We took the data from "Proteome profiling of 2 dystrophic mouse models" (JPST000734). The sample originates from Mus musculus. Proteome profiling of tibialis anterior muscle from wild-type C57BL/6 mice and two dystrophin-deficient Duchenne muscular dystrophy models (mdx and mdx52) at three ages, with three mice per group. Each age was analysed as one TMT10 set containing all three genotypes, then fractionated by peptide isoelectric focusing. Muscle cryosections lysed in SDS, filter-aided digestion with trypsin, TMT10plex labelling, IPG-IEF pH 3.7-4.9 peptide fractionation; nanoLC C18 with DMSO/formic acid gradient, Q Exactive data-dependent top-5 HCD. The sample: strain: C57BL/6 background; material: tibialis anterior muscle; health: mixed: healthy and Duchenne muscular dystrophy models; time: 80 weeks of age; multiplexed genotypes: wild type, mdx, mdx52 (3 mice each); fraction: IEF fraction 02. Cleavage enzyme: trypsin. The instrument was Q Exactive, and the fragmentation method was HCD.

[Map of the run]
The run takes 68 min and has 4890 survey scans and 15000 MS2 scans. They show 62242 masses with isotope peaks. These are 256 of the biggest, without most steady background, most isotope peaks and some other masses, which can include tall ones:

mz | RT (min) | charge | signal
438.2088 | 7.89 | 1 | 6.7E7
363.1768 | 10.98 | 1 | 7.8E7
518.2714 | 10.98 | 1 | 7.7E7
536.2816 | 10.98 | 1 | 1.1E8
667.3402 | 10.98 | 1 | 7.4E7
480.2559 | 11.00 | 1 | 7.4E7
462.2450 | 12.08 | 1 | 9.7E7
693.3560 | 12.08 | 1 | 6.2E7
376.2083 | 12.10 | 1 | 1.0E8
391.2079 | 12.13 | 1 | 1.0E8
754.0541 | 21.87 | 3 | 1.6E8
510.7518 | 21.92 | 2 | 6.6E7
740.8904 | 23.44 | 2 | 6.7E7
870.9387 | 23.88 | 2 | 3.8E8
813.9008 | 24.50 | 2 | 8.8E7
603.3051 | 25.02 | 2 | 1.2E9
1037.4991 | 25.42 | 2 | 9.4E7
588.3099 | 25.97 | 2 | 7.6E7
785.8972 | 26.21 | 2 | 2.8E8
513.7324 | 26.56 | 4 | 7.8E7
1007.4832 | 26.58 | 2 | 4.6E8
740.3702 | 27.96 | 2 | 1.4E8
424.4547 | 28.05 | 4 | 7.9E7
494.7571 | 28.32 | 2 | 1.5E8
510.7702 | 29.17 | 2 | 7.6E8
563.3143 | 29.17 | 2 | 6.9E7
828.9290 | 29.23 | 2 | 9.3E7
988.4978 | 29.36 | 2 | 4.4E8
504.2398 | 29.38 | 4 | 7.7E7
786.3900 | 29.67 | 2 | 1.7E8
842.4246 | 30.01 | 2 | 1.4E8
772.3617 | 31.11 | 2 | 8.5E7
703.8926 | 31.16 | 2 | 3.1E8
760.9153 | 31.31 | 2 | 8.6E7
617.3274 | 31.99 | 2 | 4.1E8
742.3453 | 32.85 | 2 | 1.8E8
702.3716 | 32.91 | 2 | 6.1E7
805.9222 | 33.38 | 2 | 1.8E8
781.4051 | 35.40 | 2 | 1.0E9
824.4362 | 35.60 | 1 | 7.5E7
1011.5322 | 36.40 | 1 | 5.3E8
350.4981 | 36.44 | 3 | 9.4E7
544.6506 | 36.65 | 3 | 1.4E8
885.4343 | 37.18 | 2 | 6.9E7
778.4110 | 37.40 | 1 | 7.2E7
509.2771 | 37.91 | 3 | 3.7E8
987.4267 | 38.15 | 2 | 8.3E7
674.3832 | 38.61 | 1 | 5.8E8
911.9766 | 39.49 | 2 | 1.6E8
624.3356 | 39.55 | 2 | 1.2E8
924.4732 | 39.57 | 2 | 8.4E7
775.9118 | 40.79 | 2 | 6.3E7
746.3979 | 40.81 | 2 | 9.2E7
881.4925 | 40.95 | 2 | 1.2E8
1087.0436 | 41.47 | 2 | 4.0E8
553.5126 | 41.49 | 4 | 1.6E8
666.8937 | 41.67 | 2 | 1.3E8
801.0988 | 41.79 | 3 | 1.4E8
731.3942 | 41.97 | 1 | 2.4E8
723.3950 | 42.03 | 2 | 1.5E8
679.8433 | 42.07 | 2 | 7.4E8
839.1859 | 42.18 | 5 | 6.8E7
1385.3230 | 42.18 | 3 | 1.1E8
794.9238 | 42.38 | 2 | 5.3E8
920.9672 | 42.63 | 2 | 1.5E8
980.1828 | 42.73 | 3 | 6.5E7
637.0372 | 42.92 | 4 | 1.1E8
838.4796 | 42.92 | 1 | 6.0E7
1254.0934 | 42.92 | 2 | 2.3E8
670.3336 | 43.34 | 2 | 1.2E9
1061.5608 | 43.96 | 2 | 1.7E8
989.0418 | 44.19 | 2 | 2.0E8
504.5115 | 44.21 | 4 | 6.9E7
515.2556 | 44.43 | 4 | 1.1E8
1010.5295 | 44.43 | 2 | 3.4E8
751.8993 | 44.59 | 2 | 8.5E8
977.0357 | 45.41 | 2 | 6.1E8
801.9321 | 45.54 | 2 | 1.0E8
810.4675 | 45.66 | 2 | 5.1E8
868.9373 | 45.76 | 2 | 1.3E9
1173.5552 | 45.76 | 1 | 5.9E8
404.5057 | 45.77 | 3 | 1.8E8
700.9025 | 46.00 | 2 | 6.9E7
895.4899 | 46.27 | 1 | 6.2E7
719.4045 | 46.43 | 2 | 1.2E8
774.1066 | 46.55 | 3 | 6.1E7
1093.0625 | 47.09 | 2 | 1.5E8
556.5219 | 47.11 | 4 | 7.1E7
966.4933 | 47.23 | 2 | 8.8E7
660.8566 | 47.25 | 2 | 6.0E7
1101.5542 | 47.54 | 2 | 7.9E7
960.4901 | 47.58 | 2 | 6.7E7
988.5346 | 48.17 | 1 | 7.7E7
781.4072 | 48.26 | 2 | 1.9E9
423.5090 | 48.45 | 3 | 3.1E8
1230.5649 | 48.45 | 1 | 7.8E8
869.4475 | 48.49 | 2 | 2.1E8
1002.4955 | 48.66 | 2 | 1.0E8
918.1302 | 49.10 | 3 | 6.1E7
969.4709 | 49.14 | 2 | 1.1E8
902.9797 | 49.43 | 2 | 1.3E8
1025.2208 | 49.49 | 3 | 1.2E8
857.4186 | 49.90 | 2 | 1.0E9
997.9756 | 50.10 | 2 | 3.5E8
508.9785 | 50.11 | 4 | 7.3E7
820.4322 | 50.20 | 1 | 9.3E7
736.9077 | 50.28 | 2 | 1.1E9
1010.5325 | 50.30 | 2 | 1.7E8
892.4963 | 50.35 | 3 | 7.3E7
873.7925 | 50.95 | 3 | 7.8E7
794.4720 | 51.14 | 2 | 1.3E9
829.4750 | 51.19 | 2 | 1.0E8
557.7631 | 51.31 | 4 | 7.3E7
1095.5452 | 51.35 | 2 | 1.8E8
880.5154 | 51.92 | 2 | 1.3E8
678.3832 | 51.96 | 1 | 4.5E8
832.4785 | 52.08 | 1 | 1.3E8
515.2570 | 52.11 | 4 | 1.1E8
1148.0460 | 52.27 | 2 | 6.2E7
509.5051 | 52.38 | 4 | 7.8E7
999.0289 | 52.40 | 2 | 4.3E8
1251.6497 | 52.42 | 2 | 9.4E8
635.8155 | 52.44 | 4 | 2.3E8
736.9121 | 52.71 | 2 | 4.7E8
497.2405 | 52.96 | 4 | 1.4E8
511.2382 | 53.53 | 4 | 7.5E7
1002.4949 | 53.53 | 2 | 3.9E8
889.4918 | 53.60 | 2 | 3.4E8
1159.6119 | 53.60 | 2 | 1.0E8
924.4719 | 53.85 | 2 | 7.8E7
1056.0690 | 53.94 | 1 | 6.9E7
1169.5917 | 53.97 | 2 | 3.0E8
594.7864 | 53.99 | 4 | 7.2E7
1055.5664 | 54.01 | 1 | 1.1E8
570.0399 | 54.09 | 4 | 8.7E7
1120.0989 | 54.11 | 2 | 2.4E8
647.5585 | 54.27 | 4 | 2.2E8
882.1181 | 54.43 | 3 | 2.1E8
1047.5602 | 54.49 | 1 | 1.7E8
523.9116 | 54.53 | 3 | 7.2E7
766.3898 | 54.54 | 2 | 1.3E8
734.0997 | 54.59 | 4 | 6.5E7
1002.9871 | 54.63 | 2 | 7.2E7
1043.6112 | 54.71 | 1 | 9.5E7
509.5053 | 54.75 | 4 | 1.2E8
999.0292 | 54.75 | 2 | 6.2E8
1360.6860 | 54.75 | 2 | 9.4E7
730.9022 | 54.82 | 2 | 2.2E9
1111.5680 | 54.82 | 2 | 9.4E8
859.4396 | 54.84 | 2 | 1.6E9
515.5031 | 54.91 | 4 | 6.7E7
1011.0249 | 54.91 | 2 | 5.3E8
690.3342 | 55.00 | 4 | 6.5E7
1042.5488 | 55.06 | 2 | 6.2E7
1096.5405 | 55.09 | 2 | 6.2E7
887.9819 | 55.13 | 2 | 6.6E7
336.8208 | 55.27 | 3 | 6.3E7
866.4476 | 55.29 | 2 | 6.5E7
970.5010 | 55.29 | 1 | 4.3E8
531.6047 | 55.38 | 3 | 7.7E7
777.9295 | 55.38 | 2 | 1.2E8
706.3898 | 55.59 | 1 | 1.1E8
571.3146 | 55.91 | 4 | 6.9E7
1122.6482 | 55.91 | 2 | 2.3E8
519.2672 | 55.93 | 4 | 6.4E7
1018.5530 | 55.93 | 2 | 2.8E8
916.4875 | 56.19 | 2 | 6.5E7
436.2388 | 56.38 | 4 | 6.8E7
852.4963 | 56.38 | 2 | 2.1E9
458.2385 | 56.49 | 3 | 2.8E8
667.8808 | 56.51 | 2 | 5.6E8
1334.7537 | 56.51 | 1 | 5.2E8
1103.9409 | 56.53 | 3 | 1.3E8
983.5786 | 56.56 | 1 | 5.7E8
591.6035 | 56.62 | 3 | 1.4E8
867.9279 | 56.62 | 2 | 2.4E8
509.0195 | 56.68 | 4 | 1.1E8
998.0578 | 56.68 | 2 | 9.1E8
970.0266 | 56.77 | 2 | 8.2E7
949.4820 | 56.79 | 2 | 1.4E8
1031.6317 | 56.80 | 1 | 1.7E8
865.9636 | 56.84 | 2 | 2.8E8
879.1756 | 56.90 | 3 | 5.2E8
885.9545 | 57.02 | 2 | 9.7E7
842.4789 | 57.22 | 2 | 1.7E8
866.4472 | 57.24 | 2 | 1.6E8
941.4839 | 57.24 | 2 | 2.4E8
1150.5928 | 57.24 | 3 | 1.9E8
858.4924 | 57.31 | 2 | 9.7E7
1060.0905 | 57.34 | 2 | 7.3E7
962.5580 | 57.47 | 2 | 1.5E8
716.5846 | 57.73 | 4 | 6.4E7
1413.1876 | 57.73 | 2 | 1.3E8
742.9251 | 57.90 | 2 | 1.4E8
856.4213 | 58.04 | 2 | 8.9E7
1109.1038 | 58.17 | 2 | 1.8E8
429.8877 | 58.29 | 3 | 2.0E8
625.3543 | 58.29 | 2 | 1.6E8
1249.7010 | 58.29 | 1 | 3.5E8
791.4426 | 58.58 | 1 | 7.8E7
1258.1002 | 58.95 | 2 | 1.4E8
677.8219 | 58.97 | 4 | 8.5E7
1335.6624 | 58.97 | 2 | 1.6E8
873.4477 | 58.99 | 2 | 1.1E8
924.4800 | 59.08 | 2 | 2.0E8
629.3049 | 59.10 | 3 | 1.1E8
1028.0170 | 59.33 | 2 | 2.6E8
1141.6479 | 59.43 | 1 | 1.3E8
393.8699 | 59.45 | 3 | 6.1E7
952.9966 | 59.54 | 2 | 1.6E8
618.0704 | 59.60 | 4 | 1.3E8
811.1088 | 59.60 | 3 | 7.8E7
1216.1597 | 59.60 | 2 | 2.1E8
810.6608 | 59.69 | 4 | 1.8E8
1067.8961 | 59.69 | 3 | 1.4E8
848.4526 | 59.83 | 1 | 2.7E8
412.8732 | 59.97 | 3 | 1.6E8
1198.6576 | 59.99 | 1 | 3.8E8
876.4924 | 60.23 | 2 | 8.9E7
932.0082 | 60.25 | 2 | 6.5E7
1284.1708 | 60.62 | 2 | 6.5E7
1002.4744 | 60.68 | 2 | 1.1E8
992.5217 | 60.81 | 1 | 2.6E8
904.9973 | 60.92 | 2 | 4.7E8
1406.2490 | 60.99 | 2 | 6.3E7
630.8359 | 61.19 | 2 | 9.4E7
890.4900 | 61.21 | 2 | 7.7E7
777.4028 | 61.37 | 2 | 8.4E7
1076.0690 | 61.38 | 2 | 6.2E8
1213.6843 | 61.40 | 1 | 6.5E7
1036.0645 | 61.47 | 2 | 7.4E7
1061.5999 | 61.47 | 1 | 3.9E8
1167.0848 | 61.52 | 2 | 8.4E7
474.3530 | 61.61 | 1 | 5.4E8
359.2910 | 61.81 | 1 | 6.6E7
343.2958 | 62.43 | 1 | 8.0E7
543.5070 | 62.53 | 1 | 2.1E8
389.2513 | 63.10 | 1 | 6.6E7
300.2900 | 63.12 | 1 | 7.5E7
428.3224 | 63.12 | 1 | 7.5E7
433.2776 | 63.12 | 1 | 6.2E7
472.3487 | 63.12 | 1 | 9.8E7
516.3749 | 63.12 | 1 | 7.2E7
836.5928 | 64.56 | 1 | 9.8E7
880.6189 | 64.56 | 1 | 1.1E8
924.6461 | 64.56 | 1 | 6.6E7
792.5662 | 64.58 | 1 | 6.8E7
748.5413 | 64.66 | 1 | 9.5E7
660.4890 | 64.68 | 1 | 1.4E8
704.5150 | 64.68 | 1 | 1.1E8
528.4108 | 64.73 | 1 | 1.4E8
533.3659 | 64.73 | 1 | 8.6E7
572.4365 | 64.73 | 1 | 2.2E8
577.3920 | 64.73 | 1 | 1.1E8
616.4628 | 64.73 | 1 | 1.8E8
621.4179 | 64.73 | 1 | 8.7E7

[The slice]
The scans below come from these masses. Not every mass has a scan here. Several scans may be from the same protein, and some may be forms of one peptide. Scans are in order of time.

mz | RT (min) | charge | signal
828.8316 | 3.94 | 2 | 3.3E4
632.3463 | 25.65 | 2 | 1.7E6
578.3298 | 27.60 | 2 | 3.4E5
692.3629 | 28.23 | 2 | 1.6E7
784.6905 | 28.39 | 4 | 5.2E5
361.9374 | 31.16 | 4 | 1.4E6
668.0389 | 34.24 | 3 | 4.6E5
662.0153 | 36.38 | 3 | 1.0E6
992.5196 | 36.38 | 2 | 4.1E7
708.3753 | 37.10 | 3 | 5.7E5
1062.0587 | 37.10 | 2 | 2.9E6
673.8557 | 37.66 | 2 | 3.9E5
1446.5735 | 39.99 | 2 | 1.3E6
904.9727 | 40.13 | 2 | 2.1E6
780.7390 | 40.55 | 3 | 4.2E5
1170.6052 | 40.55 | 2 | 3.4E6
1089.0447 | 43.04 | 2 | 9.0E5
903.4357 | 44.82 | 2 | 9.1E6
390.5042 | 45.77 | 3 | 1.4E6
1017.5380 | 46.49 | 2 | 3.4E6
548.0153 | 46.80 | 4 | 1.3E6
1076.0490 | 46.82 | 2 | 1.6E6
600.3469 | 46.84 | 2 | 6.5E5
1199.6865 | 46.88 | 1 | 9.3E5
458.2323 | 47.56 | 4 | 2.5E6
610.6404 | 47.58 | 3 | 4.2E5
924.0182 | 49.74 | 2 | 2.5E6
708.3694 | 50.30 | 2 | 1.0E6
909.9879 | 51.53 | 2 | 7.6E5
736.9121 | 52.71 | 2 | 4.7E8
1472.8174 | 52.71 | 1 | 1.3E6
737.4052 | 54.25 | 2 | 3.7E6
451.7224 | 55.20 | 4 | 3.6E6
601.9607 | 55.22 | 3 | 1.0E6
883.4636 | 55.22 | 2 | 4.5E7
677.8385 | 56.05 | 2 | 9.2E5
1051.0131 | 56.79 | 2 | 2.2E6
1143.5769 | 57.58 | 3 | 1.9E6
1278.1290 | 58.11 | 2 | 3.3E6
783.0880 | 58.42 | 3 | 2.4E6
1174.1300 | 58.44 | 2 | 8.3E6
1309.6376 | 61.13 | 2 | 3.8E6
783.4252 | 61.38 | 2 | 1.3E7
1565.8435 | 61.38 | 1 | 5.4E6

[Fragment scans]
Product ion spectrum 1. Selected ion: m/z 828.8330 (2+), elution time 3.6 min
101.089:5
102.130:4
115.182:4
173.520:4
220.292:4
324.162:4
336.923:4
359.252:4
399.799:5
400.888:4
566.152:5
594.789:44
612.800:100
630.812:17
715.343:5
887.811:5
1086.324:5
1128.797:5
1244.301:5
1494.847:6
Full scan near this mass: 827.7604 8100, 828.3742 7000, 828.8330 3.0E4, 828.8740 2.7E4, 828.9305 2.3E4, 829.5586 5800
Peptide call: unassigned

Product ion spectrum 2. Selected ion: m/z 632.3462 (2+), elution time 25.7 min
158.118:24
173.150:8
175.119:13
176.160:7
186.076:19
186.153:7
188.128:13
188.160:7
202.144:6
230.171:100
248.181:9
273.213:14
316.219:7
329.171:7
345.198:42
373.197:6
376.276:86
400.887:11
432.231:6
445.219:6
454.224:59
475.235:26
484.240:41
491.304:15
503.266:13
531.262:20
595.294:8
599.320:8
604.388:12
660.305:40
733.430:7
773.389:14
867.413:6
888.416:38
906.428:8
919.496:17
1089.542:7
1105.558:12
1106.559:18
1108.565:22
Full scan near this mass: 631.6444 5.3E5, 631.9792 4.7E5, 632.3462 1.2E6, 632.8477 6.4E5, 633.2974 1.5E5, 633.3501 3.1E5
Peptide call: (tmt)-DGEEIDK(tmt) (98%)
From: Myosin-binding protein C, slow-type (Mybpc1, Q6P6L5)
Fragment matches: 230.171 intact tag, 376.276 y(1), 345.198 b(1), 660.305 b(4), 888.416 b(6), 531.262 b(3), 919.496 y(6), 491.304 y(2), 773.389 b(5), 503.266 a(3), 604.388 y(3), 733.430 y(4)

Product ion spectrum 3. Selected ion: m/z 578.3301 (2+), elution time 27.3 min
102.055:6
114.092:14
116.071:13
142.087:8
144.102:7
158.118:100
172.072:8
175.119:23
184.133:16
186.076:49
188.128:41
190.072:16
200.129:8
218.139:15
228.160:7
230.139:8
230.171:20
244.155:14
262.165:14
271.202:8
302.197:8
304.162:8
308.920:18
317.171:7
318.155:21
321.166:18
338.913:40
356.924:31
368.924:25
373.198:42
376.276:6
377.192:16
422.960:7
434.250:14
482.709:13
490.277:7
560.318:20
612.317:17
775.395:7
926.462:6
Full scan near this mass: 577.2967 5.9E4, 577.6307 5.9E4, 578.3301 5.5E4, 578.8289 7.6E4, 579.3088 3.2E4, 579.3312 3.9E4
Peptide call: no confident match

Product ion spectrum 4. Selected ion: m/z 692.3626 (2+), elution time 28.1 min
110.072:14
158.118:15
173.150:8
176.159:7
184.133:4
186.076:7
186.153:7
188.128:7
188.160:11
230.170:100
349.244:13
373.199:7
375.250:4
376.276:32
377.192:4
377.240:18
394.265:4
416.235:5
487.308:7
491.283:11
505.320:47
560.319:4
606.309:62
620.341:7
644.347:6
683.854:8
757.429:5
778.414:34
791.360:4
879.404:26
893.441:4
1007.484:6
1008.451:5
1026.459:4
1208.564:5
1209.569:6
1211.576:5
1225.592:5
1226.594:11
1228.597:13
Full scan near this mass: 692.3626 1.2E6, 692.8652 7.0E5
Peptide call: (tmt)-FNDGTDEK(tmt) (99%)
From: ATP synthase F(1) complex subunit alpha, mitochondrial (Atp5f1a, Q03265)
Fragment matches: 230.170 intact tag, 606.309 b(3), 505.320 y(2), 778.414 y(5), 376.276 y(1), 879.404 b(6), 377.240 b(1), 349.244 a(1), 491.283 b(2), 683.854 precursor-NH3 2+, 620.341 y(3), 487.308 y(2)-H2O, 1007.484 y(7), 1008.451 b(7), 893.441 y(6)

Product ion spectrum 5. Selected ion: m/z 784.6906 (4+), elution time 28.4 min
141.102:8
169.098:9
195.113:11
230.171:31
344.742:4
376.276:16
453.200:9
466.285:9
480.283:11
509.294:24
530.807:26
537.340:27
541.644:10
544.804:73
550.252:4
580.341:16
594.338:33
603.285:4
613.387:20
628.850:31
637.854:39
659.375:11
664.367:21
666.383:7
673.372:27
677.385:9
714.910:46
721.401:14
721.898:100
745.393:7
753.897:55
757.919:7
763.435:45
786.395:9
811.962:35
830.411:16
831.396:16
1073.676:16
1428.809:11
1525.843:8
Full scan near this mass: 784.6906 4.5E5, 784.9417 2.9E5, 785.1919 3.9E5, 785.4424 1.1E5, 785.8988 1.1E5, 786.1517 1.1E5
Peptide call: (tmt)-K(tmt)EENEVSAPAPPPEEPNK(tmt)EK(tmt) (99%)
From: Myosin-binding protein C, slow-type (Mybpc1, Q6P6L5)
Fragment matches: 721.898 b(9) 2+, 544.804 b(5) 2+, 714.910 y(8) 2+, 763.435 y(9) 2+, 637.854 b(7) 2+, 811.962 y(10) 2+, 594.338 b(6) 2+, 628.850 b(7)-H2O 2+, 230.171 intact tag, 537.340 y(5) 2+, 673.372 b(8) 2+, 509.294 y(9) 3+, 664.367 b(8)-H2O 2+, 1073.676 y(5), 376.276 y(1), 1428.809 y(8), 195.113 int. PP, 480.283 b(4) 2+, 541.644 y(10) 3+, 169.098 int. AP, 453.200 int. PPEE, 141.102 int. AP-CO, 666.383 y(7) 2+, 550.252 int. PPPEE

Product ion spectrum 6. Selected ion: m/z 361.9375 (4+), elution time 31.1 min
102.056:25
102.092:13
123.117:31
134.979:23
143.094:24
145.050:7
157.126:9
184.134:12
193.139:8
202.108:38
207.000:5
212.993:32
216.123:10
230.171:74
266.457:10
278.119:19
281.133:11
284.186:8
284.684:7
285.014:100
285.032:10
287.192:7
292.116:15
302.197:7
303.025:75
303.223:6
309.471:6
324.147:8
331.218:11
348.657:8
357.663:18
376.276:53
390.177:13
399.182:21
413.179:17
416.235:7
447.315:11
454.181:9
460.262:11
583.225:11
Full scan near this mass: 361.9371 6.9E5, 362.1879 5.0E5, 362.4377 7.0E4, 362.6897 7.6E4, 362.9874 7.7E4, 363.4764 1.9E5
Peptide call: (tmt)-TEELEEAK(tmt) with a calcium ion in place of two protons (+37.947 Da) (unlocalised) (40%)
From: Myosin-4 (Myh4, Q5SX39) (or a close relative), if the peptide is right
Fragment matches: 230.171 intact tag, 376.276 y(1), 102.056 imm. E, 331.218 b(1), 447.315 y(2), 460.262 b(2), 303.223 a(1)

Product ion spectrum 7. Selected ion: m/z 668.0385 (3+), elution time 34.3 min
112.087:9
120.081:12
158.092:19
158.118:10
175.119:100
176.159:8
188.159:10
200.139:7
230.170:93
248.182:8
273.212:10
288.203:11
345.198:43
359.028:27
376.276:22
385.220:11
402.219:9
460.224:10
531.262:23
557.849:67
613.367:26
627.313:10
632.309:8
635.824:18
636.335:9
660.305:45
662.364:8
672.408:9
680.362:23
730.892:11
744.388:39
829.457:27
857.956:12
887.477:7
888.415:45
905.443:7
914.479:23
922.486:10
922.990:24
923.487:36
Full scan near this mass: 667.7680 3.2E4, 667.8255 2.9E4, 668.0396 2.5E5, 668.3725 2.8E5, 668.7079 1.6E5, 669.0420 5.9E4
Relative to scan 2, this peptide measures about 738.42 Da heavier. Shared peaks include that scan's b(1), b(3), b(4) and b(6).
Peptide call: (tmt)-DGEEIDK(tmt)NQINIR (99%)
From: Myosin-binding protein C, slow-type (Mybpc1, Q6P6L5)
Fragment matches: 175.119 y(1), 230.170 intact tag, 557.849 y(7) 2+, 888.415 b(6), 660.305 b(4), 345.198 b(1), 744.388 b(9) 2+, 829.457 y(12) 2+, 531.262 b(3), 680.362 b(8) 2+, 158.092 y(1)-NH3, 857.956 b(11) 2+, 288.203 y(2), 385.220 y(3)-NH3, 402.219 b(2), 112.087 imm. R-NH3, 632.309 a(4), 662.364 precursor-NH3 3+

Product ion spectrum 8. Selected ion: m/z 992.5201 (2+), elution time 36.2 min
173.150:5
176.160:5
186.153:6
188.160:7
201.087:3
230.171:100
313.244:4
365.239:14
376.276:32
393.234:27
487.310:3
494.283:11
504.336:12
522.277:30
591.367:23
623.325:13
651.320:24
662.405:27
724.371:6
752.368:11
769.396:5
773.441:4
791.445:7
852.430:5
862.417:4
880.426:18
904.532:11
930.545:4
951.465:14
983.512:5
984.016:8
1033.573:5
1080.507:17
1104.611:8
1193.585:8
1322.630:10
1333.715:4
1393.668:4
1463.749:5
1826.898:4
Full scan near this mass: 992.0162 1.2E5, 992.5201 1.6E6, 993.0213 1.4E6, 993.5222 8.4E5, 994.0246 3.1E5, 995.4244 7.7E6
Peptide call: (tmt)-YEETQAELEASQK(tmt) (99%)
From: Myosin-4 (Myh4, Q5SX39)
Fragment matches: 230.171 intact tag, 376.276 y(1), 522.277 b(2), 662.405 y(4), 393.234 b(1), 651.320 b(3), 591.367 y(3), 880.426 b(5), 1080.507 b(7), 365.239 a(1), 951.465 b(6), 623.325 a(3), 504.336 y(2), 752.368 b(4), 904.532 y(6), 494.283 a(2), 1322.630 b(9), 1193.585 b(8), 1104.611 y(8), 984.016 precursor-H2O 2+ 13C, 791.445 y(5), 724.371 a(4), 983.512 precursor-H2O 2+, 1033.573 y(7), 852.430 a(5), 862.417 b(5)-H2O, 1333.715 y(10), 1393.668 b(10), 773.441 y(5)-H2O, 201.087 int. AE, 487.310 y(2)-NH3

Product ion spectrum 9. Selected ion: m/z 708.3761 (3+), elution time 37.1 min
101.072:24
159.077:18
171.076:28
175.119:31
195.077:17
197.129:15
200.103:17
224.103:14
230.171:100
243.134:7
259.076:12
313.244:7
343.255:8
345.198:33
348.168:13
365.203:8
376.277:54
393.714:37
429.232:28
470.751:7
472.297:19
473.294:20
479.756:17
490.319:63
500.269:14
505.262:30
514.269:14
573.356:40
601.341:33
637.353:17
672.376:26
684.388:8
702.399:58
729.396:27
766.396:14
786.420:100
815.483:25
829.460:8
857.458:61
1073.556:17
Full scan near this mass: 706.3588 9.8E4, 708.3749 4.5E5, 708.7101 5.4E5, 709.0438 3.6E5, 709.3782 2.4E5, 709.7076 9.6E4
Peptide call: (tmt)-LEEAGGATSAQIEM(ox)NK(tmt) (99%)
From: Myosin-4 (Myh4, Q5SX39) (or a close relative)
Fragment matches: 786.420 b(6), 230.171 intact tag, 490.319 y(2), 857.458 b(7), 702.399 y(4)-CH4SO, 376.277 y(1), 573.356 y(3)-CH4SO, 601.341 b(3), 729.396 b(5), 672.376 b(4), 815.483 y(5)-CH4SO, 101.072 imm. Q, 473.294 y(2)-NH3, 472.297 b(2), 159.077 int. SA, 637.353 y(3), 200.103 int. AQ, 766.396 y(4), 829.460 a(7), 343.255 b(1), 243.134 int. IE

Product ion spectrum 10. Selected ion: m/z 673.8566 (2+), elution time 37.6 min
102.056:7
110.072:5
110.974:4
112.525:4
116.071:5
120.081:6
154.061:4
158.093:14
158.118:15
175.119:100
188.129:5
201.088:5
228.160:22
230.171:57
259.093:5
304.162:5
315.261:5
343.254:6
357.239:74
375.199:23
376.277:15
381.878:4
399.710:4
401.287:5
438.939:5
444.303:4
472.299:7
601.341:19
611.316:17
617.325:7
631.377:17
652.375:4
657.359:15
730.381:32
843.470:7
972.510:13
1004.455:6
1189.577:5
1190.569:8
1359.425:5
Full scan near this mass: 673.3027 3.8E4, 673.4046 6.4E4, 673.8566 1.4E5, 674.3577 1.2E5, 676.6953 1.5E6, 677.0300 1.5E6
Peptide call: (tmt)-LEEELEAER (50%); (tmt)-LEEEIEAER (50%)
These differ only by I and L, which have the same mass.
From: Myosin-4 (Myh4, Q5SX39) (or a close relative)
Fragment matches (top candidate): 175.119 y(1), 230.171 intact tag, 730.381 b(4), 375.199 y(3), 601.341 b(3), 158.093 y(1)-NH3, 972.510 b(6), 843.470 b(5), 617.325 y(5), 102.056 imm. E, 472.299 b(2), 343.254 b(1), 1004.455 y(8), 315.261 a(1), 259.093 int. EE, 304.162 y(2), 201.088 int. EA, 444.303 a(2)

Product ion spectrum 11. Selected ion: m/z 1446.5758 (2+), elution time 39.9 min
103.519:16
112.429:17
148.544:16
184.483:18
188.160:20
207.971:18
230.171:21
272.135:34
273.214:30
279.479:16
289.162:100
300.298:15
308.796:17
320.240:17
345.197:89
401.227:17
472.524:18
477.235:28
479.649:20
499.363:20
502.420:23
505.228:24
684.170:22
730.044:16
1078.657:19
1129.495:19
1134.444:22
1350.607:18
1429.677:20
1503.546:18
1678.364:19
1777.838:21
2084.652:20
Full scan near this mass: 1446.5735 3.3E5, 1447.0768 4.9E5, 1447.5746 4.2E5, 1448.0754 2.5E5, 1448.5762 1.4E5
Peptide call: (tmt)-DC(cam)PQEC(cam)DC(cam)PPNFPTAM(ox)YC(cam)DNR (60%)
From: Fibromodulin (Fmod, P50608), if the peptide is right
Fragment matches: 289.162 y(2), 345.197 b(1), 272.135 y(2)-NH3, 477.235 a(2), 505.228 b(2), 1134.444 b(7), 230.171 intact tag

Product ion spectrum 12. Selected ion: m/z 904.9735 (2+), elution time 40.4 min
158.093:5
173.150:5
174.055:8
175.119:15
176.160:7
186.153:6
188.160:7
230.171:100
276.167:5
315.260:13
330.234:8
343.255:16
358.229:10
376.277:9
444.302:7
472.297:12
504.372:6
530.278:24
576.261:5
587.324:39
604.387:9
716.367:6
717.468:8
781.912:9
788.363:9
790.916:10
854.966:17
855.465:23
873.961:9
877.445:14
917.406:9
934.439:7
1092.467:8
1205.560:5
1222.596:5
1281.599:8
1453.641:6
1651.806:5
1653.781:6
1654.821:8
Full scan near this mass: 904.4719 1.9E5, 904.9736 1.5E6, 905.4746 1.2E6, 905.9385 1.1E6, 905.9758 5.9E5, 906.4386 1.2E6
Peptide call: (tmt)-LEDEC(cam)SELK(succ)K(tmt) (90%)
From: Myosin-4 (Myh4, Q5SX39) (or a close relative)
Fragment matches: 230.171 intact tag, 587.324 b(3), 343.255 b(1), 315.260 a(1), 472.297 b(2), 376.277 y(1), 604.387 y(2), 1092.467 b(7), 717.468 y(3), 444.302 a(2), 716.367 b(4), 1205.560 b(8)

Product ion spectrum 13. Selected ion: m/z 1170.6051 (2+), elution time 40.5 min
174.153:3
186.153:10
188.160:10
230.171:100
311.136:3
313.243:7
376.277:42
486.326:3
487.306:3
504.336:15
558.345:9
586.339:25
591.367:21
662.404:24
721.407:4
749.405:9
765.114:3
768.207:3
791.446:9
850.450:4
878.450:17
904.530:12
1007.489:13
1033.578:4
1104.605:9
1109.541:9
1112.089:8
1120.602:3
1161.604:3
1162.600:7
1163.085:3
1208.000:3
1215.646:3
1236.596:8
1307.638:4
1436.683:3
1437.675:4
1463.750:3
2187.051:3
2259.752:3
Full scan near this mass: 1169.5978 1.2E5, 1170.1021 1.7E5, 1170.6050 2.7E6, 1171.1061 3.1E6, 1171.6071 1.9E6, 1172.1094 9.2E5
Compared with scan 8, the neutral mass is about 356.17 Da heavier. The peaks in common include scan 8's y(1), y(2), y(3), y(4), y(5), y(6), y(7) and y(8). Shifted by that mass: that scan's b(1) to 749.405 (b(3) here), b(2) to 878.450 (b(4) here), b(3) to 1007.489 (b(5) here), b(5) to 1236.596 (b(7) here), b(6) to 1307.638 (b(8) here).
Peptide call: (tmt)-QK(succ)YEETQAELEASQK(tmt) (90%)
From: Myosin-4 (Myh4, Q5SX39)
Fragment matches: 230.171 intact tag, 376.277 y(1), 586.339 b(2), 662.404 y(4), 591.367 y(3), 878.450 b(4), 504.336 y(2), 1007.489 b(5), 904.530 y(6), 749.405 b(3), 791.446 y(5), 1104.605 y(8), 558.345 a(2), 1236.596 b(7), 1437.675 b(9) 13C, 1307.638 b(8), 721.407 a(3), 1033.578 y(7), 850.450 a(4), 1161.604 precursor-H2O 2+, 1436.683 b(9), 486.326 y(2)-H2O, 1215.646 y(9)-NH3, 487.306 y(2)-NH3

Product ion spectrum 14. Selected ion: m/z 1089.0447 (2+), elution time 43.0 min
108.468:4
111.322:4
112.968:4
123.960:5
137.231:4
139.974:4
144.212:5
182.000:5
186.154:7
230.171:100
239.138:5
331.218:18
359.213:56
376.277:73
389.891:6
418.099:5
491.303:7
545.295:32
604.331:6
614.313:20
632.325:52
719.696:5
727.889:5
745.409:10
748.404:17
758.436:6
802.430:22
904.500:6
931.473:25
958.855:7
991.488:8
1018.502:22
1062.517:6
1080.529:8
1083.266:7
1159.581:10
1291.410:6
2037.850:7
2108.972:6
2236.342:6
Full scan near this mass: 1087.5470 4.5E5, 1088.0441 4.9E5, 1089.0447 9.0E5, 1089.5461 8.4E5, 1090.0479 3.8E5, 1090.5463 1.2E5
Peptide call: (tmt)-EWSLGESPAGGEEQDK(tmt) (99%)
From: Myosin-binding protein C, slow-type (Mybpc1, Q6P6L5)
Fragment matches: 230.171 intact tag, 376.277 y(1), 359.213 b(1), 632.325 b(3), 545.295 b(2), 931.473 b(6), 802.430 b(5), 1018.502 b(7), 614.313 b(3)-H2O, 331.218 a(1), 748.404 y(4), 1159.581 y(9), 745.409 b(4), 1080.529 precursor-NH3 2+, 991.488 y(7), 491.303 y(2), 1062.517 y(8), 604.331 a(3)

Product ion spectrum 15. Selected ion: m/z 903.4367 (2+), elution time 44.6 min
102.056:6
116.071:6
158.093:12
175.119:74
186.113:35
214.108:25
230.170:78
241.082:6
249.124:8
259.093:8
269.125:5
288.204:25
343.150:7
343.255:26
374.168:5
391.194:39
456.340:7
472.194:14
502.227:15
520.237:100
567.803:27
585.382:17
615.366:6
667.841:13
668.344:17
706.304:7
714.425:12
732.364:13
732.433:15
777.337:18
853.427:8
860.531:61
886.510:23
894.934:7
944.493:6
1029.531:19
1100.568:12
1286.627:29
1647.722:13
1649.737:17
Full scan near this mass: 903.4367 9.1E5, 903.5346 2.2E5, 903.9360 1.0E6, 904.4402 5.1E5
Peptide call: (tmt)-LEEAEK(succ)AADESER (90%)
From: Tropomyosin alpha-1 chain (Tpm1, P58771) (or a close relative)
Fragment matches: 520.237 y(4), 230.170 intact tag, 175.119 y(1), 391.194 y(3), 1286.627 b(9), 343.255 b(1), 1029.531 b(6), 777.337 y(7), 502.227 y(4)-H2O, 158.093 y(1)-NH3, 1100.568 b(7), 259.093 int. EE, 706.304 y(6), 241.082 int. EE-H2O, 102.056 imm. E, 374.168 y(3)-NH3

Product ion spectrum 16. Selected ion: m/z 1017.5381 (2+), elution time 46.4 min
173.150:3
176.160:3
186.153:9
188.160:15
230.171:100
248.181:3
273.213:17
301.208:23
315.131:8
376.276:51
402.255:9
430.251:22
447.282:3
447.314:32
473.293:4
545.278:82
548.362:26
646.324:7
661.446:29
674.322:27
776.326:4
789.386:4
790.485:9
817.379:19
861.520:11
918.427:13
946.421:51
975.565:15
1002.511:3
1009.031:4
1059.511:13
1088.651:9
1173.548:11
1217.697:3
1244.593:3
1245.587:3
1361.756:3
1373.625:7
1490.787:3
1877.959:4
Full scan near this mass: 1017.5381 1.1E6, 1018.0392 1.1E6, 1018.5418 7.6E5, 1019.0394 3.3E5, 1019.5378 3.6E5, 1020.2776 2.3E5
Peptide call: (tmt)-AEDEE(me)EINAELTAK(tmt) (90%)
From: Myosin-4 (Myh4, Q5SX39) (or a close relative)
Fragment matches: 230.171 intact tag, 545.278 b(3), 946.421 b(6), 376.276 y(1), 447.314 y(2), 661.446 y(4), 674.322 b(4), 548.362 y(3), 301.208 b(1), 430.251 b(2), 817.379 b(5), 273.213 a(1), 975.565 y(7), 1059.511 b(7), 918.427 a(6), 1173.548 b(8), 861.520 y(6), 402.255 a(2), 790.485 y(5), 1088.651 y(8), 315.131 int. NAE, 646.324 a(4), 1373.625 b(10), 1009.031 precursor-NH3 2+, 789.386 a(5), 1245.587 b(9) 13C, 1217.697 y(9), 1244.593 b(9)

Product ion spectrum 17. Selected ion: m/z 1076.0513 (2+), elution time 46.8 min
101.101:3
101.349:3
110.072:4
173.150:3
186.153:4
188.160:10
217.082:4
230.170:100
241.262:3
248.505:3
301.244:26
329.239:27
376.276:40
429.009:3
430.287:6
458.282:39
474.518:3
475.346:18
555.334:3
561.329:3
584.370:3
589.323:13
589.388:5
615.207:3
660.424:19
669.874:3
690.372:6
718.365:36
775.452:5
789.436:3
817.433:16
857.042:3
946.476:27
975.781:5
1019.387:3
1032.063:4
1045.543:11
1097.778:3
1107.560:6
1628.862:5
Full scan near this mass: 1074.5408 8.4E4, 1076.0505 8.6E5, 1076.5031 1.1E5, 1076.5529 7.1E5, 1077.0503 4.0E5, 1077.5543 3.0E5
Peptide call: (tmt)-VEMEVEVSEDDANVK(tmt) (99%)
From: Myosin-binding protein C, slow-type (Mybpc1, Q6P6L5)
Fragment matches: 230.170 intact tag, 376.276 y(1), 458.282 b(2), 718.365 b(4), 946.476 b(6), 329.239 b(1), 301.244 a(1), 660.424 y(4), 475.346 y(2), 817.433 b(5), 589.323 b(3), 1045.543 b(7), 430.287 a(2), 690.372 a(4), 775.452 y(5), 589.388 y(3), 217.082 int. SE, 561.329 a(3), 789.436 a(5)

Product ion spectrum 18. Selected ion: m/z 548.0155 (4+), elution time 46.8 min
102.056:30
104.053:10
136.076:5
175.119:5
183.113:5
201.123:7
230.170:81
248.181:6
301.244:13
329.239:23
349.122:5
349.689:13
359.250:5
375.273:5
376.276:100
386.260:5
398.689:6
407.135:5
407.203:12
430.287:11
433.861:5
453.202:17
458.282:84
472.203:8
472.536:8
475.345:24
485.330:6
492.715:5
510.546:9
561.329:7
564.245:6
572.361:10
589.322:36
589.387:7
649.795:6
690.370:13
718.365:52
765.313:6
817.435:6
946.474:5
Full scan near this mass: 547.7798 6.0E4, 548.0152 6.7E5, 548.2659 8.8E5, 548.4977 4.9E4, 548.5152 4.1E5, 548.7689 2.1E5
Peptide call: unassigned

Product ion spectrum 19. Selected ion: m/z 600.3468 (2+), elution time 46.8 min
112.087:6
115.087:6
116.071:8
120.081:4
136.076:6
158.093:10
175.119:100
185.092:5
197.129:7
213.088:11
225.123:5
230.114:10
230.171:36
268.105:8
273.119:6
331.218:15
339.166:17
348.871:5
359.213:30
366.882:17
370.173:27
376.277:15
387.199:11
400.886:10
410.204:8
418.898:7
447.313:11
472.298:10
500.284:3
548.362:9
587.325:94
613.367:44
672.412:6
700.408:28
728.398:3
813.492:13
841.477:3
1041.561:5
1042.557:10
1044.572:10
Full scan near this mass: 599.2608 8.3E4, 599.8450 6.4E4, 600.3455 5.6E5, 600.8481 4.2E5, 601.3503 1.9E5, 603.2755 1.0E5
Peptide call: (tmt)-EIDILPDR (99%)
From: [Pyruvate dehydrogenase (acetyl-transferring)] kinase isozyme 4, mitochondrial (Pdk4, O70571)
Fragment matches: 175.119 y(1), 587.325 b(3), 613.367 y(5), 230.171 intact tag, 359.213 b(1), 700.408 b(4), 370.173 y(3)-NH3, 331.218 a(1), 813.492 b(5), 213.088 int. PD, 387.199 y(3), 472.298 b(2), 158.093 y(1)-NH3, 112.087 imm. R-NH3, 273.119 y(2)-NH3, 672.412 a(4), 185.092 int. PD-CO, 841.477 y(7), 500.284 y(4), 728.398 y(6)

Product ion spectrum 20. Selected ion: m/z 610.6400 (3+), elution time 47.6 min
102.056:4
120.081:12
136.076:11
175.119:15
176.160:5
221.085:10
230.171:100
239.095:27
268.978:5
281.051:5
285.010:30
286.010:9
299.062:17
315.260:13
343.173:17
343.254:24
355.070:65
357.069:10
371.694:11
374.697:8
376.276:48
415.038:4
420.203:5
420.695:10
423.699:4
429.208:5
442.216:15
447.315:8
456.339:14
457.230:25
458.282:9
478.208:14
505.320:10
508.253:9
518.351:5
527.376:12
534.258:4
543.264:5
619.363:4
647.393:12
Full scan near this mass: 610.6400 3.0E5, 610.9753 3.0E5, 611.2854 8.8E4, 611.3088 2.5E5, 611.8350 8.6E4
Peptide call: (tmt)-ILAC(cam)DDLDEAAK(tmt) with a calcium ion in place of two protons (+37.947 Da); the site is not settled (90%)
From: Succinate--CoA ligase [ADP-forming] subunit beta, mitochondrial (Sucla2, Q9Z2I9)
Fragment matches: 230.171 intact tag, 376.276 y(1), 457.230 y(6) 2+, 343.254 b(1), 343.173 y(4) 2+, 456.339 b(2), 315.260 a(1), 527.376 b(3), 447.315 y(2), 518.351 y(3)

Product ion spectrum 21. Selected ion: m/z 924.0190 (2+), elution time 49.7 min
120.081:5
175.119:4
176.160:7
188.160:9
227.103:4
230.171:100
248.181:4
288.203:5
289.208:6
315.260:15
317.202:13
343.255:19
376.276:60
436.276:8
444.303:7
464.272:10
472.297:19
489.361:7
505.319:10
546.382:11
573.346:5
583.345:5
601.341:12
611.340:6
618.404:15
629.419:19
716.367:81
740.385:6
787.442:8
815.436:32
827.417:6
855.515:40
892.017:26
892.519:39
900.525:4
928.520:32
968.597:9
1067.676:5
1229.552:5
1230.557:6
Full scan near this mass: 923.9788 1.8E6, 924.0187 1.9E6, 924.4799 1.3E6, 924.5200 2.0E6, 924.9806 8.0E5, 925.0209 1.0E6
Peptide call: (tmt)-LEEDVLPEM(ox)GIK(tmt) (99%)
From: Serine protease inhibitor A3K (Serpina3k, P07759)
Fragment matches: 230.171 intact tag, 716.367 b(4), 376.276 y(1), 855.515 y(6)-CH4SO, 892.519 precursor-CH4SO 2+ 13C, 815.436 b(5), 928.520 b(6), 892.017 precursor-CH4SO 2+, 343.255 b(1), 629.419 y(4)-CH4SO, 472.297 b(2), 315.260 a(1), 601.341 b(3), 546.382 y(3), 968.597 y(7)-CH4SO, 787.442 a(5), 444.303 a(2), 489.361 y(2), 573.346 a(3), 900.525 a(6), 227.103 int. PE

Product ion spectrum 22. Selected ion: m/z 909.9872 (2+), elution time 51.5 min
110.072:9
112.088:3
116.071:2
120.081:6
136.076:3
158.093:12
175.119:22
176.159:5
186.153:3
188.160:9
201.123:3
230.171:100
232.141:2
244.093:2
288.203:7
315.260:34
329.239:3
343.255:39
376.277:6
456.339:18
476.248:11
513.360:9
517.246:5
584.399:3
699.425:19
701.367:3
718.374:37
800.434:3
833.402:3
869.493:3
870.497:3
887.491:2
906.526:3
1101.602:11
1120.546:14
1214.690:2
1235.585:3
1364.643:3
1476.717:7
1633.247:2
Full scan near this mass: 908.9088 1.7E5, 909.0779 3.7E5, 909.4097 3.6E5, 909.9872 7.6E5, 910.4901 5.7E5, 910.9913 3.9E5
Peptide call: (tmt)-ILGADTSVDLEE(me)TGR (85%)
From: ATP synthase F(1) complex subunit alpha, mitochondrial (Atp5f1a, Q03265)
Fragment matches: 230.171 intact tag, 343.255 b(1), 718.374 y(6), 315.260 a(1), 175.119 y(1), 699.425 b(5), 456.339 b(2), 1120.546 y(10), 158.093 y(1)-NH3, 476.248 y(4), 1101.602 b(9), 513.360 b(3), 1476.717 y(14), 1235.585 y(11), 112.088 imm. R-NH3, 584.399 b(4), 833.402 y(7), 870.497 b(7)-H2O 13C, 869.493 b(7)-H2O, 232.141 y(2), 1214.690 b(10), 244.093 int. GAD

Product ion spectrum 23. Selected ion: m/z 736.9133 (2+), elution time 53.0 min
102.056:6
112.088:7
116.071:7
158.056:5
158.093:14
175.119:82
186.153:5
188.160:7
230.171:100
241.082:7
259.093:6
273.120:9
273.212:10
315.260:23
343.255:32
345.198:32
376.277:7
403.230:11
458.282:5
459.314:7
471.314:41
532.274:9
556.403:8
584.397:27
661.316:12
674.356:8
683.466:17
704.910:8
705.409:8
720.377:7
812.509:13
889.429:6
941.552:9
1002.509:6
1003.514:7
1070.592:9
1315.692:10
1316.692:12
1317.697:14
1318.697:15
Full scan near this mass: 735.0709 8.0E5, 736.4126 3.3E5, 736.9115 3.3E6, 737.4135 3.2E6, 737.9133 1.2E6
Peptide call: (tmt)-IQLVEEELDR (99%)
From: Tropomyosin alpha-1 chain (Tpm1, P58771) (or a close relative)
Fragment matches: 230.171 intact tag, 175.119 y(1), 471.314 b(2), 343.255 b(1), 584.397 b(3), 315.260 a(1), 683.466 b(4), 158.093 y(1)-NH3, 812.509 b(5), 661.316 y(5), 403.230 y(3), 273.120 y(2)-NH3, 1070.592 b(7), 532.274 y(4), 941.552 b(6), 556.403 a(3), 241.082 int. EE-H2O, 112.088 imm. R-NH3, 1003.514 y(8) 13C, 102.056 imm. E, 259.093 int. EE, 1002.509 y(8), 889.429 y(7)

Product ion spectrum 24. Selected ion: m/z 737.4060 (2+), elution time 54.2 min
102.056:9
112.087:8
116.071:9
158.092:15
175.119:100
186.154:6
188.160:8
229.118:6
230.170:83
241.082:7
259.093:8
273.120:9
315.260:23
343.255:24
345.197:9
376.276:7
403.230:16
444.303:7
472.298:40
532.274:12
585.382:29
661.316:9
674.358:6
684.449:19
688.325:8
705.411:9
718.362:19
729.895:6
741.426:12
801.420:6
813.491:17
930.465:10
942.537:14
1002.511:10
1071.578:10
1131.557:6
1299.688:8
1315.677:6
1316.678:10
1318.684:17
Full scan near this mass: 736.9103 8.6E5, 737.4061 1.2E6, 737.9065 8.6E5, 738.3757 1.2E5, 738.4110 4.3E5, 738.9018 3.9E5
Compared with scan 23, this peptide measures about 0.99 Da heavier. The peaks in common include that scan's b(1), y(1), y(3), y(4), y(5) and y(8). Moved by the same mass: scan 23's b(2) to 472.298, b(3) to 585.382, b(4) to 684.449, b(5) to 813.491, b(6) to 942.537.
Peptide call: (tmt)-IQ(deam)LVEEELDR (99%)
From: Tropomyosin alpha-1 chain (Tpm1, P58771) (or a close relative)
Fragment matches: 175.119 y(1), 230.170 intact tag, 472.298 b(2), 585.382 b(3), 343.255 b(1), 315.260 a(1), 684.449 b(4), 813.491 b(5), 403.230 y(3), 158.092 y(1)-NH3, 942.537 b(6), 532.274 y(4), 1071.578 b(7), 1002.511 y(8), 102.056 imm. E, 273.120 y(2)-NH3, 661.316 y(5), 112.087 imm. R-NH3, 259.093 int. EE, 1299.688 b(9), 241.082 int. EE-H2O, 444.303 a(2), 229.118 int. VE, 1131.557 y(9)

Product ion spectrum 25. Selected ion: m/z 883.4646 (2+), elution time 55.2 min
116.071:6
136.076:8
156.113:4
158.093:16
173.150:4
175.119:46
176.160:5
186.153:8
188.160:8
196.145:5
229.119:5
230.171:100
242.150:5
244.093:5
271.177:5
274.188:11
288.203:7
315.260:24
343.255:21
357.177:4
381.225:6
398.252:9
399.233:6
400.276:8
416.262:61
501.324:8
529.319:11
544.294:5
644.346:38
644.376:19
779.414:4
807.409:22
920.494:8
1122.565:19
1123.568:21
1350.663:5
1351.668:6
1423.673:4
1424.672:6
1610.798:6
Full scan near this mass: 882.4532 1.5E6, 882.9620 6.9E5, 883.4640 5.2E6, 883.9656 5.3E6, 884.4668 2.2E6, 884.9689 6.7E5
Peptide call: (tmt)-IGEDYISDLDQLR (99%)
From: Glycogen phosphorylase, muscle form (Pygm, Q9WUB3)
Fragment matches: 230.171 intact tag, 416.262 y(3), 175.119 y(1), 644.346 b(4), 315.260 a(1), 807.409 b(5), 343.255 b(1), 644.376 y(5), 158.093 y(1)-NH3, 529.319 b(3), 398.252 y(3)-H2O, 501.324 a(3), 920.494 b(6), 400.276 b(2), 136.076 imm. Y, 288.203 y(2), 1351.668 b(10) 13C, 399.233 y(3)-NH3, 1424.672 y(12) 13C, 271.177 y(2)-NH3, 1350.663 b(10), 244.093 int. DQ, 242.150 int. QL, 229.119 int. DL, 1423.673 y(12), 357.177 int. LDQ, 779.414 a(5)

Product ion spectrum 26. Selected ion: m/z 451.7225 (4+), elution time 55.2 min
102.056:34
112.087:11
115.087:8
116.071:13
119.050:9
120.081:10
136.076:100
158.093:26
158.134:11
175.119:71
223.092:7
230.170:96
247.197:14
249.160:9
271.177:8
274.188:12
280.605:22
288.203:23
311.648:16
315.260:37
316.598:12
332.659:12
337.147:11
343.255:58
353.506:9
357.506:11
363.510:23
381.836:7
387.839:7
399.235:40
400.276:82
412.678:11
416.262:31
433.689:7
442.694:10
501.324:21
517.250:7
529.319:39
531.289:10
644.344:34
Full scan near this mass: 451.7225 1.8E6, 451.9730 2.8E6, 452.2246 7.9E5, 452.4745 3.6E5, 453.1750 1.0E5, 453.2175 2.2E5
Against scan 25, the neutral mass is about 37.95 Da heavier. Shared peaks include scan 25's b(1), b(2), b(3), b(4), y(1), y(2) and y(3).
Peptide call: (tmt)-IGEDYISDLDQLR and a calcium ion in place of two protons (+37.947 Da), position not fixed by the fragments (90%)
From: Glycogen phosphorylase, muscle form (Pygm, Q9WUB3)
Fragment matches: 136.076 imm. Y, 230.170 intact tag, 400.276 b(2), 175.119 y(1), 343.255 b(1), 399.235 y(3)-NH3, 529.319 b(3), 315.260 a(1), 102.056 imm. E, 644.344 b(4), 416.262 y(3), 158.093 y(1)-NH3, 288.203 y(2), 501.324 a(3), 112.087 imm. R-NH3, 531.289 y(4), 442.694 y(7) 2+, 271.177 y(2)-NH3, 433.689 y(7)-H2O 2+

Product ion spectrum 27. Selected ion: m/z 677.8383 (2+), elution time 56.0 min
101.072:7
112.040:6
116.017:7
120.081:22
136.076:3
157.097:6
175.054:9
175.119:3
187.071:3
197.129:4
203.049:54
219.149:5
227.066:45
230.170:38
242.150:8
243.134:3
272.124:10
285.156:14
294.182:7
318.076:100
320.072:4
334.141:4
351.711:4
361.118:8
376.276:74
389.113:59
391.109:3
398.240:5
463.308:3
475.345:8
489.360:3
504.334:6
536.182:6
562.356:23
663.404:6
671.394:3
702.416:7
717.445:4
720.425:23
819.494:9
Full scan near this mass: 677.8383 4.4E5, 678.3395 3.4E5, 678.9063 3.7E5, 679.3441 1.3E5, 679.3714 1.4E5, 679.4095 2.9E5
Peptide call: (ac)-C(cam)DAFVGTWK(tmt) (99%)
From: Fatty acid-binding protein, adipocyte (Fabp4, P04117)
Fragment matches: 318.076 b(2), 376.276 y(1), 389.113 b(3), 203.049 b(1), 230.170 intact tag, 720.425 y(4), 562.356 y(2), 120.081 imm. F, 819.494 y(5), 175.054 a(1), 361.118 a(3), 702.416 y(4)-H2O, 157.097 int. VG, 536.182 b(4), 663.404 y(3), 334.141 int. DAF, 351.711 y(4)-H2O 2+, 187.071 int. DA

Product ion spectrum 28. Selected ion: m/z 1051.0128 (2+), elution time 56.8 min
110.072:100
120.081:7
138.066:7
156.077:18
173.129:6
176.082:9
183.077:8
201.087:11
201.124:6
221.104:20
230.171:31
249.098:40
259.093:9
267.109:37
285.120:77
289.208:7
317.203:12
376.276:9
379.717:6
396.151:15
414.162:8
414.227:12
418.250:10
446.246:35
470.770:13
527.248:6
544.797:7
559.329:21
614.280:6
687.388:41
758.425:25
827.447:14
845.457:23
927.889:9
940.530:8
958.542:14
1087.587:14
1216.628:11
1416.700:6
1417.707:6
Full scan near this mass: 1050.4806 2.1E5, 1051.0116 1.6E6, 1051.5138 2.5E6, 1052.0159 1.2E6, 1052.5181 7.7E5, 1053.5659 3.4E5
Peptide call: (tmt)-SELQASLEEAEASLEHE (99%)
From: Myosin-4 (Myh4, Q5SX39)
Fragment matches: 110.072 imm. H, 285.120 y(2), 687.388 b(4), 267.109 y(2)-H2O, 446.246 b(2), 230.171 intact tag, 758.425 b(5), 845.457 b(6), 559.329 b(3), 396.151 y(3)-H2O, 827.447 b(6)-H2O, 958.542 b(7), 1087.587 b(8), 317.203 b(1), 201.087 int. EA, 1216.628 b(9), 418.250 a(2), 259.093 int. EE, 183.077 int. EA-H2O, 940.530 b(7)-H2O, 414.162 y(3), 289.208 a(1), 614.280 y(5), 173.129 int. SL-CO, 527.248 y(4), 1417.707 b(11) 13C, 1416.700 b(11), 201.124 int. SL

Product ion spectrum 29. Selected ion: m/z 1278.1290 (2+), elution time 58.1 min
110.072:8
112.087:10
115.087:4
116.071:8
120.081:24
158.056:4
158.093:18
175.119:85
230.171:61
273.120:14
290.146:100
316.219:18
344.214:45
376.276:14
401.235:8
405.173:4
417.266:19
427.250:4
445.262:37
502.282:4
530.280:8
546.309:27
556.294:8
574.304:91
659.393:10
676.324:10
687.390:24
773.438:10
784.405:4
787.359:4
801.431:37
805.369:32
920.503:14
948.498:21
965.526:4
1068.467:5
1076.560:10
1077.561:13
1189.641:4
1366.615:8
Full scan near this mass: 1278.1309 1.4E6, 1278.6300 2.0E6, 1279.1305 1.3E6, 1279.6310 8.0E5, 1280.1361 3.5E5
Peptide call: (tmt)-NTEINFQLGIEFDEVTADDR (99%)
From: Fatty acid-binding protein, heart (Fabp3, P11404)
Fragment matches: 290.146 y(2), 574.304 b(3), 175.119 y(1), 230.171 intact tag, 344.214 b(1), 801.431 b(5), 445.262 b(2), 805.369 y(7), 546.309 a(3), 687.390 b(4), 120.081 imm. F, 948.498 b(6), 417.266 a(2), 316.219 a(1), 158.093 y(1)-NH3, 273.120 y(2)-NH3, 920.503 a(6), 1077.561 b(7) 13C, 1076.560 b(7), 112.087 imm. R-NH3, 659.393 a(4), 676.324 y(6), 773.438 a(5), 1366.615 y(12), 556.294 b(3)-H2O, 405.173 y(3), 427.250 b(2)-H2O, 1189.641 b(8), 787.359 y(7)-H2O, 784.405 b(5)-NH3

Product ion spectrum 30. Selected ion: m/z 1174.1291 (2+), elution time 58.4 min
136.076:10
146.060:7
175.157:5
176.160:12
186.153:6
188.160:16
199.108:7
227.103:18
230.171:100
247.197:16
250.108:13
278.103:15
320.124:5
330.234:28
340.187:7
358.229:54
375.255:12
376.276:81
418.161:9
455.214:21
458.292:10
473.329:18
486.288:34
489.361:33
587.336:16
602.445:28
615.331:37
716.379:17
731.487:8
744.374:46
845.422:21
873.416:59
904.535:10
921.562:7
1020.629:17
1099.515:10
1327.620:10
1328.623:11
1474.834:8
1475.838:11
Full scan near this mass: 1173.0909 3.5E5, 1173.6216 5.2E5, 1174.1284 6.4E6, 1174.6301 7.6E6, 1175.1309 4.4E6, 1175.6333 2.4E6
Peptide call: (tmt)-QQEEEPEIDVW(kyn)ELLK(tmt) (90%)
From: Myosin-binding protein C, slow-type (Mybpc1, Q6P6L5)
Fragment matches: 230.171 intact tag, 376.276 y(1), 873.416 b(5), 358.229 b(1), 744.374 b(4), 615.331 b(3), 486.288 b(2), 489.361 y(2), 602.445 y(3), 330.234 a(1), 845.422 a(5), 455.214 int. PEID, 227.103 int. EP, 716.379 a(4), 1020.629 y(6), 587.336 a(3), 1475.838 y(10) 13C, 1328.623 b(9) 13C, 1327.620 b(9), 458.292 a(2), 1099.515 b(7), 904.535 y(5)-NH3, 731.487 y(4), 1474.834 y(10), 199.108 int. EP-CO, 921.562 y(5), 340.187 int. PEI, 320.124 int. W(kyn)E

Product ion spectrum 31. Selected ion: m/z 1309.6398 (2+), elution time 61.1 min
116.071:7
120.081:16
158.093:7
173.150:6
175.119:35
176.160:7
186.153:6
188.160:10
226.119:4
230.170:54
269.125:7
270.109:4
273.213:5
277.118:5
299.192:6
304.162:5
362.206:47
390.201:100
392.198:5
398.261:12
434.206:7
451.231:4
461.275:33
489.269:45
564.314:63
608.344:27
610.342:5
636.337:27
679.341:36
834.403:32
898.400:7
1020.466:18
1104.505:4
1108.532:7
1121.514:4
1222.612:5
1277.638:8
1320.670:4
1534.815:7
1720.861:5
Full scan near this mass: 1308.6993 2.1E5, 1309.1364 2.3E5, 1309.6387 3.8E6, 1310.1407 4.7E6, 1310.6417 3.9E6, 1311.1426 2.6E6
Peptide call: (tmt)-C(cam)VFM(ox)DADTLVLSNIDDLFER (99%)
From: Glycogenin-1 (Gyg1, Q9R062)
Fragment matches: 390.201 b(1), 564.314 y(4), 230.170 intact tag, 362.206 a(1), 489.269 b(2), 679.341 y(5), 175.119 y(1), 461.275 a(2), 834.403 b(5)-CH4SO, 636.337 b(3), 608.344 a(3), 1020.466 b(7)-CH4SO, 120.081 imm. F, 1277.638 precursor-CH4SO 2+, 1108.532 y(9), 1534.815 y(13), 158.093 y(1)-NH3, 434.206 y(3)-NH3, 898.400 b(5), 277.118 int. FE, 304.162 y(2), 451.231 y(3), 1320.670 y(11), 1121.514 b(8)-CH4SO

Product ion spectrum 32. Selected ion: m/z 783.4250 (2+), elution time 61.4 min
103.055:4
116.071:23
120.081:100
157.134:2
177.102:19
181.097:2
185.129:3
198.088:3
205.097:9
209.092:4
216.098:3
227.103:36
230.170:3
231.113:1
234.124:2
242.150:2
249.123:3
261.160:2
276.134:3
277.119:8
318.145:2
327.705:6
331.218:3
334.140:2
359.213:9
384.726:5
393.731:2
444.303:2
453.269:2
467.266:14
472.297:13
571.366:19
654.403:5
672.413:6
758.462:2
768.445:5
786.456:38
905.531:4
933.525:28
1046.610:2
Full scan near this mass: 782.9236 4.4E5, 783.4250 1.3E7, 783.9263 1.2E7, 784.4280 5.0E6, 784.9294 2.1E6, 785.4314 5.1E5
Peptide call: (tmt)-EIVTNFLAGFEP (99%)
From: ATP synthase F(1) complex subunit alpha, mitochondrial (Atp5f1a, Q03265)
Fragment matches: 120.081 imm. F, 786.456 b(5), 227.103 y(2)-H2O, 933.525 b(6), 116.071 y(1), 177.102 int. GF-CO, 571.366 b(3), 472.297 b(2), 359.213 b(1), 205.097 int. GF, 277.119 int. FE, 672.413 b(4), 654.403 b(4)-H2O, 768.445 b(5)-H2O, 905.531 a(6), 198.088 int. TN-H2O, 276.134 int. AGF, 216.098 int. TN, 185.129 int. LA, 230.170 intact tag, 249.123 int. FE-CO, 331.218 a(1), 242.150 int. LAG, 444.303 a(2), 334.140 int. GFE, 1046.610 b(7), 758.462 a(5), 157.134 int. LA-CO, 261.160 int. FL

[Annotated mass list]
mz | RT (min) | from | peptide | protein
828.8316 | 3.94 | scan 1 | no label | -
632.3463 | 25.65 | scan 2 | (tmt)-DGEEIDK(tmt) | Mybpc1
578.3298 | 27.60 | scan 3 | no label | -
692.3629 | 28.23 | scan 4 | (tmt)-FNDGTDEK(tmt) | Atp5f1a
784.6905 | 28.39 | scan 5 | (tmt)-K(tmt)EENEVSAPAPPPEEPNK(tmt)EK(tmt) | Mybpc1
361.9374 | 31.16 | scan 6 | (tmt)-TEELEEAK(tmt), carrying a calcium ion in place of two protons (+37.947 Da) at an undetermined site (only a guess) | Myh4 (or a close relative), if the peptide is right
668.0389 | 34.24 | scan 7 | (tmt)-DGEEIDK(tmt)NQINIR | Mybpc1
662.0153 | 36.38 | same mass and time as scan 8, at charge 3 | (tmt)-YEETQAELEASQK(tmt) | Myh4
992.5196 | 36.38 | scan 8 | (tmt)-YEETQAELEASQK(tmt) | Myh4
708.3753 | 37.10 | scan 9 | (tmt)-LEEAGGATSAQIEM(ox)NK(tmt) | Myh4 (or a close relative)
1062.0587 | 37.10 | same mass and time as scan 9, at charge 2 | (tmt)-LEEAGGATSAQIEM(ox)NK(tmt) | Myh4 (or a close relative)
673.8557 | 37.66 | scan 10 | (tmt)-LEEELEAER (I or L uncertain) | Myh4 (or a close relative)
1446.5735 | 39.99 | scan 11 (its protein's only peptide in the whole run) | (tmt)-DC(cam)PQEC(cam)DC(cam)PPNFPTAM(ox)YC(cam)DNR (uncertain) | Fmod, if the peptide is right (rests on one peptide)
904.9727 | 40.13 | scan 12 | (tmt)-LEDEC(cam)SELK(succ)K(tmt) | Myh4 (or a close relative)
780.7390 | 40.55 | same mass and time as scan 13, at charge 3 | (tmt)-QK(succ)YEETQAELEASQK(tmt) | Myh4
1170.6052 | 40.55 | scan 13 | (tmt)-QK(succ)YEETQAELEASQK(tmt) | Myh4
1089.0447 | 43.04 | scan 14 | (tmt)-EWSLGESPAGGEEQDK(tmt) | Mybpc1
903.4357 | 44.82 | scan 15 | (tmt)-LEEAEK(succ)AADESER | Tpm1 (or a close relative)
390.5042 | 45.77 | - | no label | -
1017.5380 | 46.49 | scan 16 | (tmt)-AEDEE(me)EINAELTAK(tmt) | Myh4 (or a close relative)
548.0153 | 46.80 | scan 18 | no label | -
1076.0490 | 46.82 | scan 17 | (tmt)-VEMEVEVSEDDANVK(tmt) | Mybpc1
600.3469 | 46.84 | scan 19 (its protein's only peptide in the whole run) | (tmt)-EIDILPDR | Pdk4 (rests on one peptide)
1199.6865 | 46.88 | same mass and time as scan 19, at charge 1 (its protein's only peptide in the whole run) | (tmt)-EIDILPDR | Pdk4 (rests on one peptide)
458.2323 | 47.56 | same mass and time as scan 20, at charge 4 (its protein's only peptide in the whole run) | (tmt)-ILAC(cam)DDLDEAAK(tmt) and a calcium ion in place of two protons (+37.947 Da), position not fixed by the fragments | Sucla2 (rests on one peptide)
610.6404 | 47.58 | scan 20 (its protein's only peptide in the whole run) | (tmt)-ILAC(cam)DDLDEAAK(tmt) and a calcium ion in place of two protons (+37.947 Da), position not fixed by the fragments | Sucla2 (rests on one peptide)
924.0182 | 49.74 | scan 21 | (tmt)-LEEDVLPEM(ox)GIK(tmt) | Serpina3k
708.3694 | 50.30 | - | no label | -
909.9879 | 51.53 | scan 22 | (tmt)-ILGADTSVDLEE(me)TGR | Atp5f1a
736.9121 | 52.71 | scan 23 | (tmt)-IQLVEEELDR | Tpm1 (or a close relative)
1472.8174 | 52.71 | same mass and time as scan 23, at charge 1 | (tmt)-IQLVEEELDR | Tpm1 (or a close relative)
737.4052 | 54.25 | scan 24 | (tmt)-IQ(deam)LVEEELDR | Tpm1 (or a close relative)
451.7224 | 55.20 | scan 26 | (tmt)-IGEDYISDLDQLR with a calcium ion in place of two protons (+37.947 Da) (unlocalised) | Pygm
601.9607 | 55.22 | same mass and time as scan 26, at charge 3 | (tmt)-IGEDYISDLDQLR + a calcium ion in place of two protons (+37.947 Da) (site open) | Pygm
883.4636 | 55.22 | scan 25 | (tmt)-IGEDYISDLDQLR | Pygm
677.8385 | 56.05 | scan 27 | (ac)-C(cam)DAFVGTWK(tmt) | Fabp4
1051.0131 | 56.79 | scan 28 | (tmt)-SELQASLEEAEASLEHE | Myh4
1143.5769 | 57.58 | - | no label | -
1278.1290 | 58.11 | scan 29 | (tmt)-NTEINFQLGIEFDEVTADDR | Fabp3
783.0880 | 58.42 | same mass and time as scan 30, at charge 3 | (tmt)-QQEEEPEIDVW(kyn)ELLK(tmt) | Mybpc1
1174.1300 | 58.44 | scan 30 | (tmt)-QQEEEPEIDVW(kyn)ELLK(tmt) | Mybpc1
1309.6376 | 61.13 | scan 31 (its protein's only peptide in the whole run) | (tmt)-C(cam)VFM(ox)DADTLVLSNIDDLFER | Gyg1 (rests on one peptide)
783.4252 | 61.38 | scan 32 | (tmt)-EIVTNFLAGFEP | Atp5f1a
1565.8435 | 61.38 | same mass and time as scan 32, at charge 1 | (tmt)-EIVTNFLAGFEP | Atp5f1a

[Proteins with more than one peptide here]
- Scans 2, 5, 7, 14, 17 and 30: 6 peptides of Myosin-binding protein C, slow-type (Mybpc1, Q6P6L5). These scans cover residues 7-26, 35-50, 202-216, 360-374 and 859-871 of its 1124 residues.
- Scans 4, 22 and 32: 3 peptides of ATP synthase F(1) complex subunit alpha, mitochondrial (Atp5f1a, Q03265). These scans cover residues 59-73, 232-239 and 542-553 of its 553 residues.
- Scans 8, 9, 10, 12, 13, 16 and 28: 7 peptides of Myosin-4 (Myh4, Q5SX39). These scans cover residues 930-943, 947-956, 1122-1130, 1154-1169, 1462-1476 and 1542-1558 of its 1939 residues. 4 of the peptides could also come from a close relative. Scan 6 may belong here too.
- Scans 15, 23 and 24: 2 peptides of Tropomyosin alpha-1 chain (Tpm1, P58771). These scans cover residues 92-101 and 113-125 of its 284 residues. Each could also come from a close relative.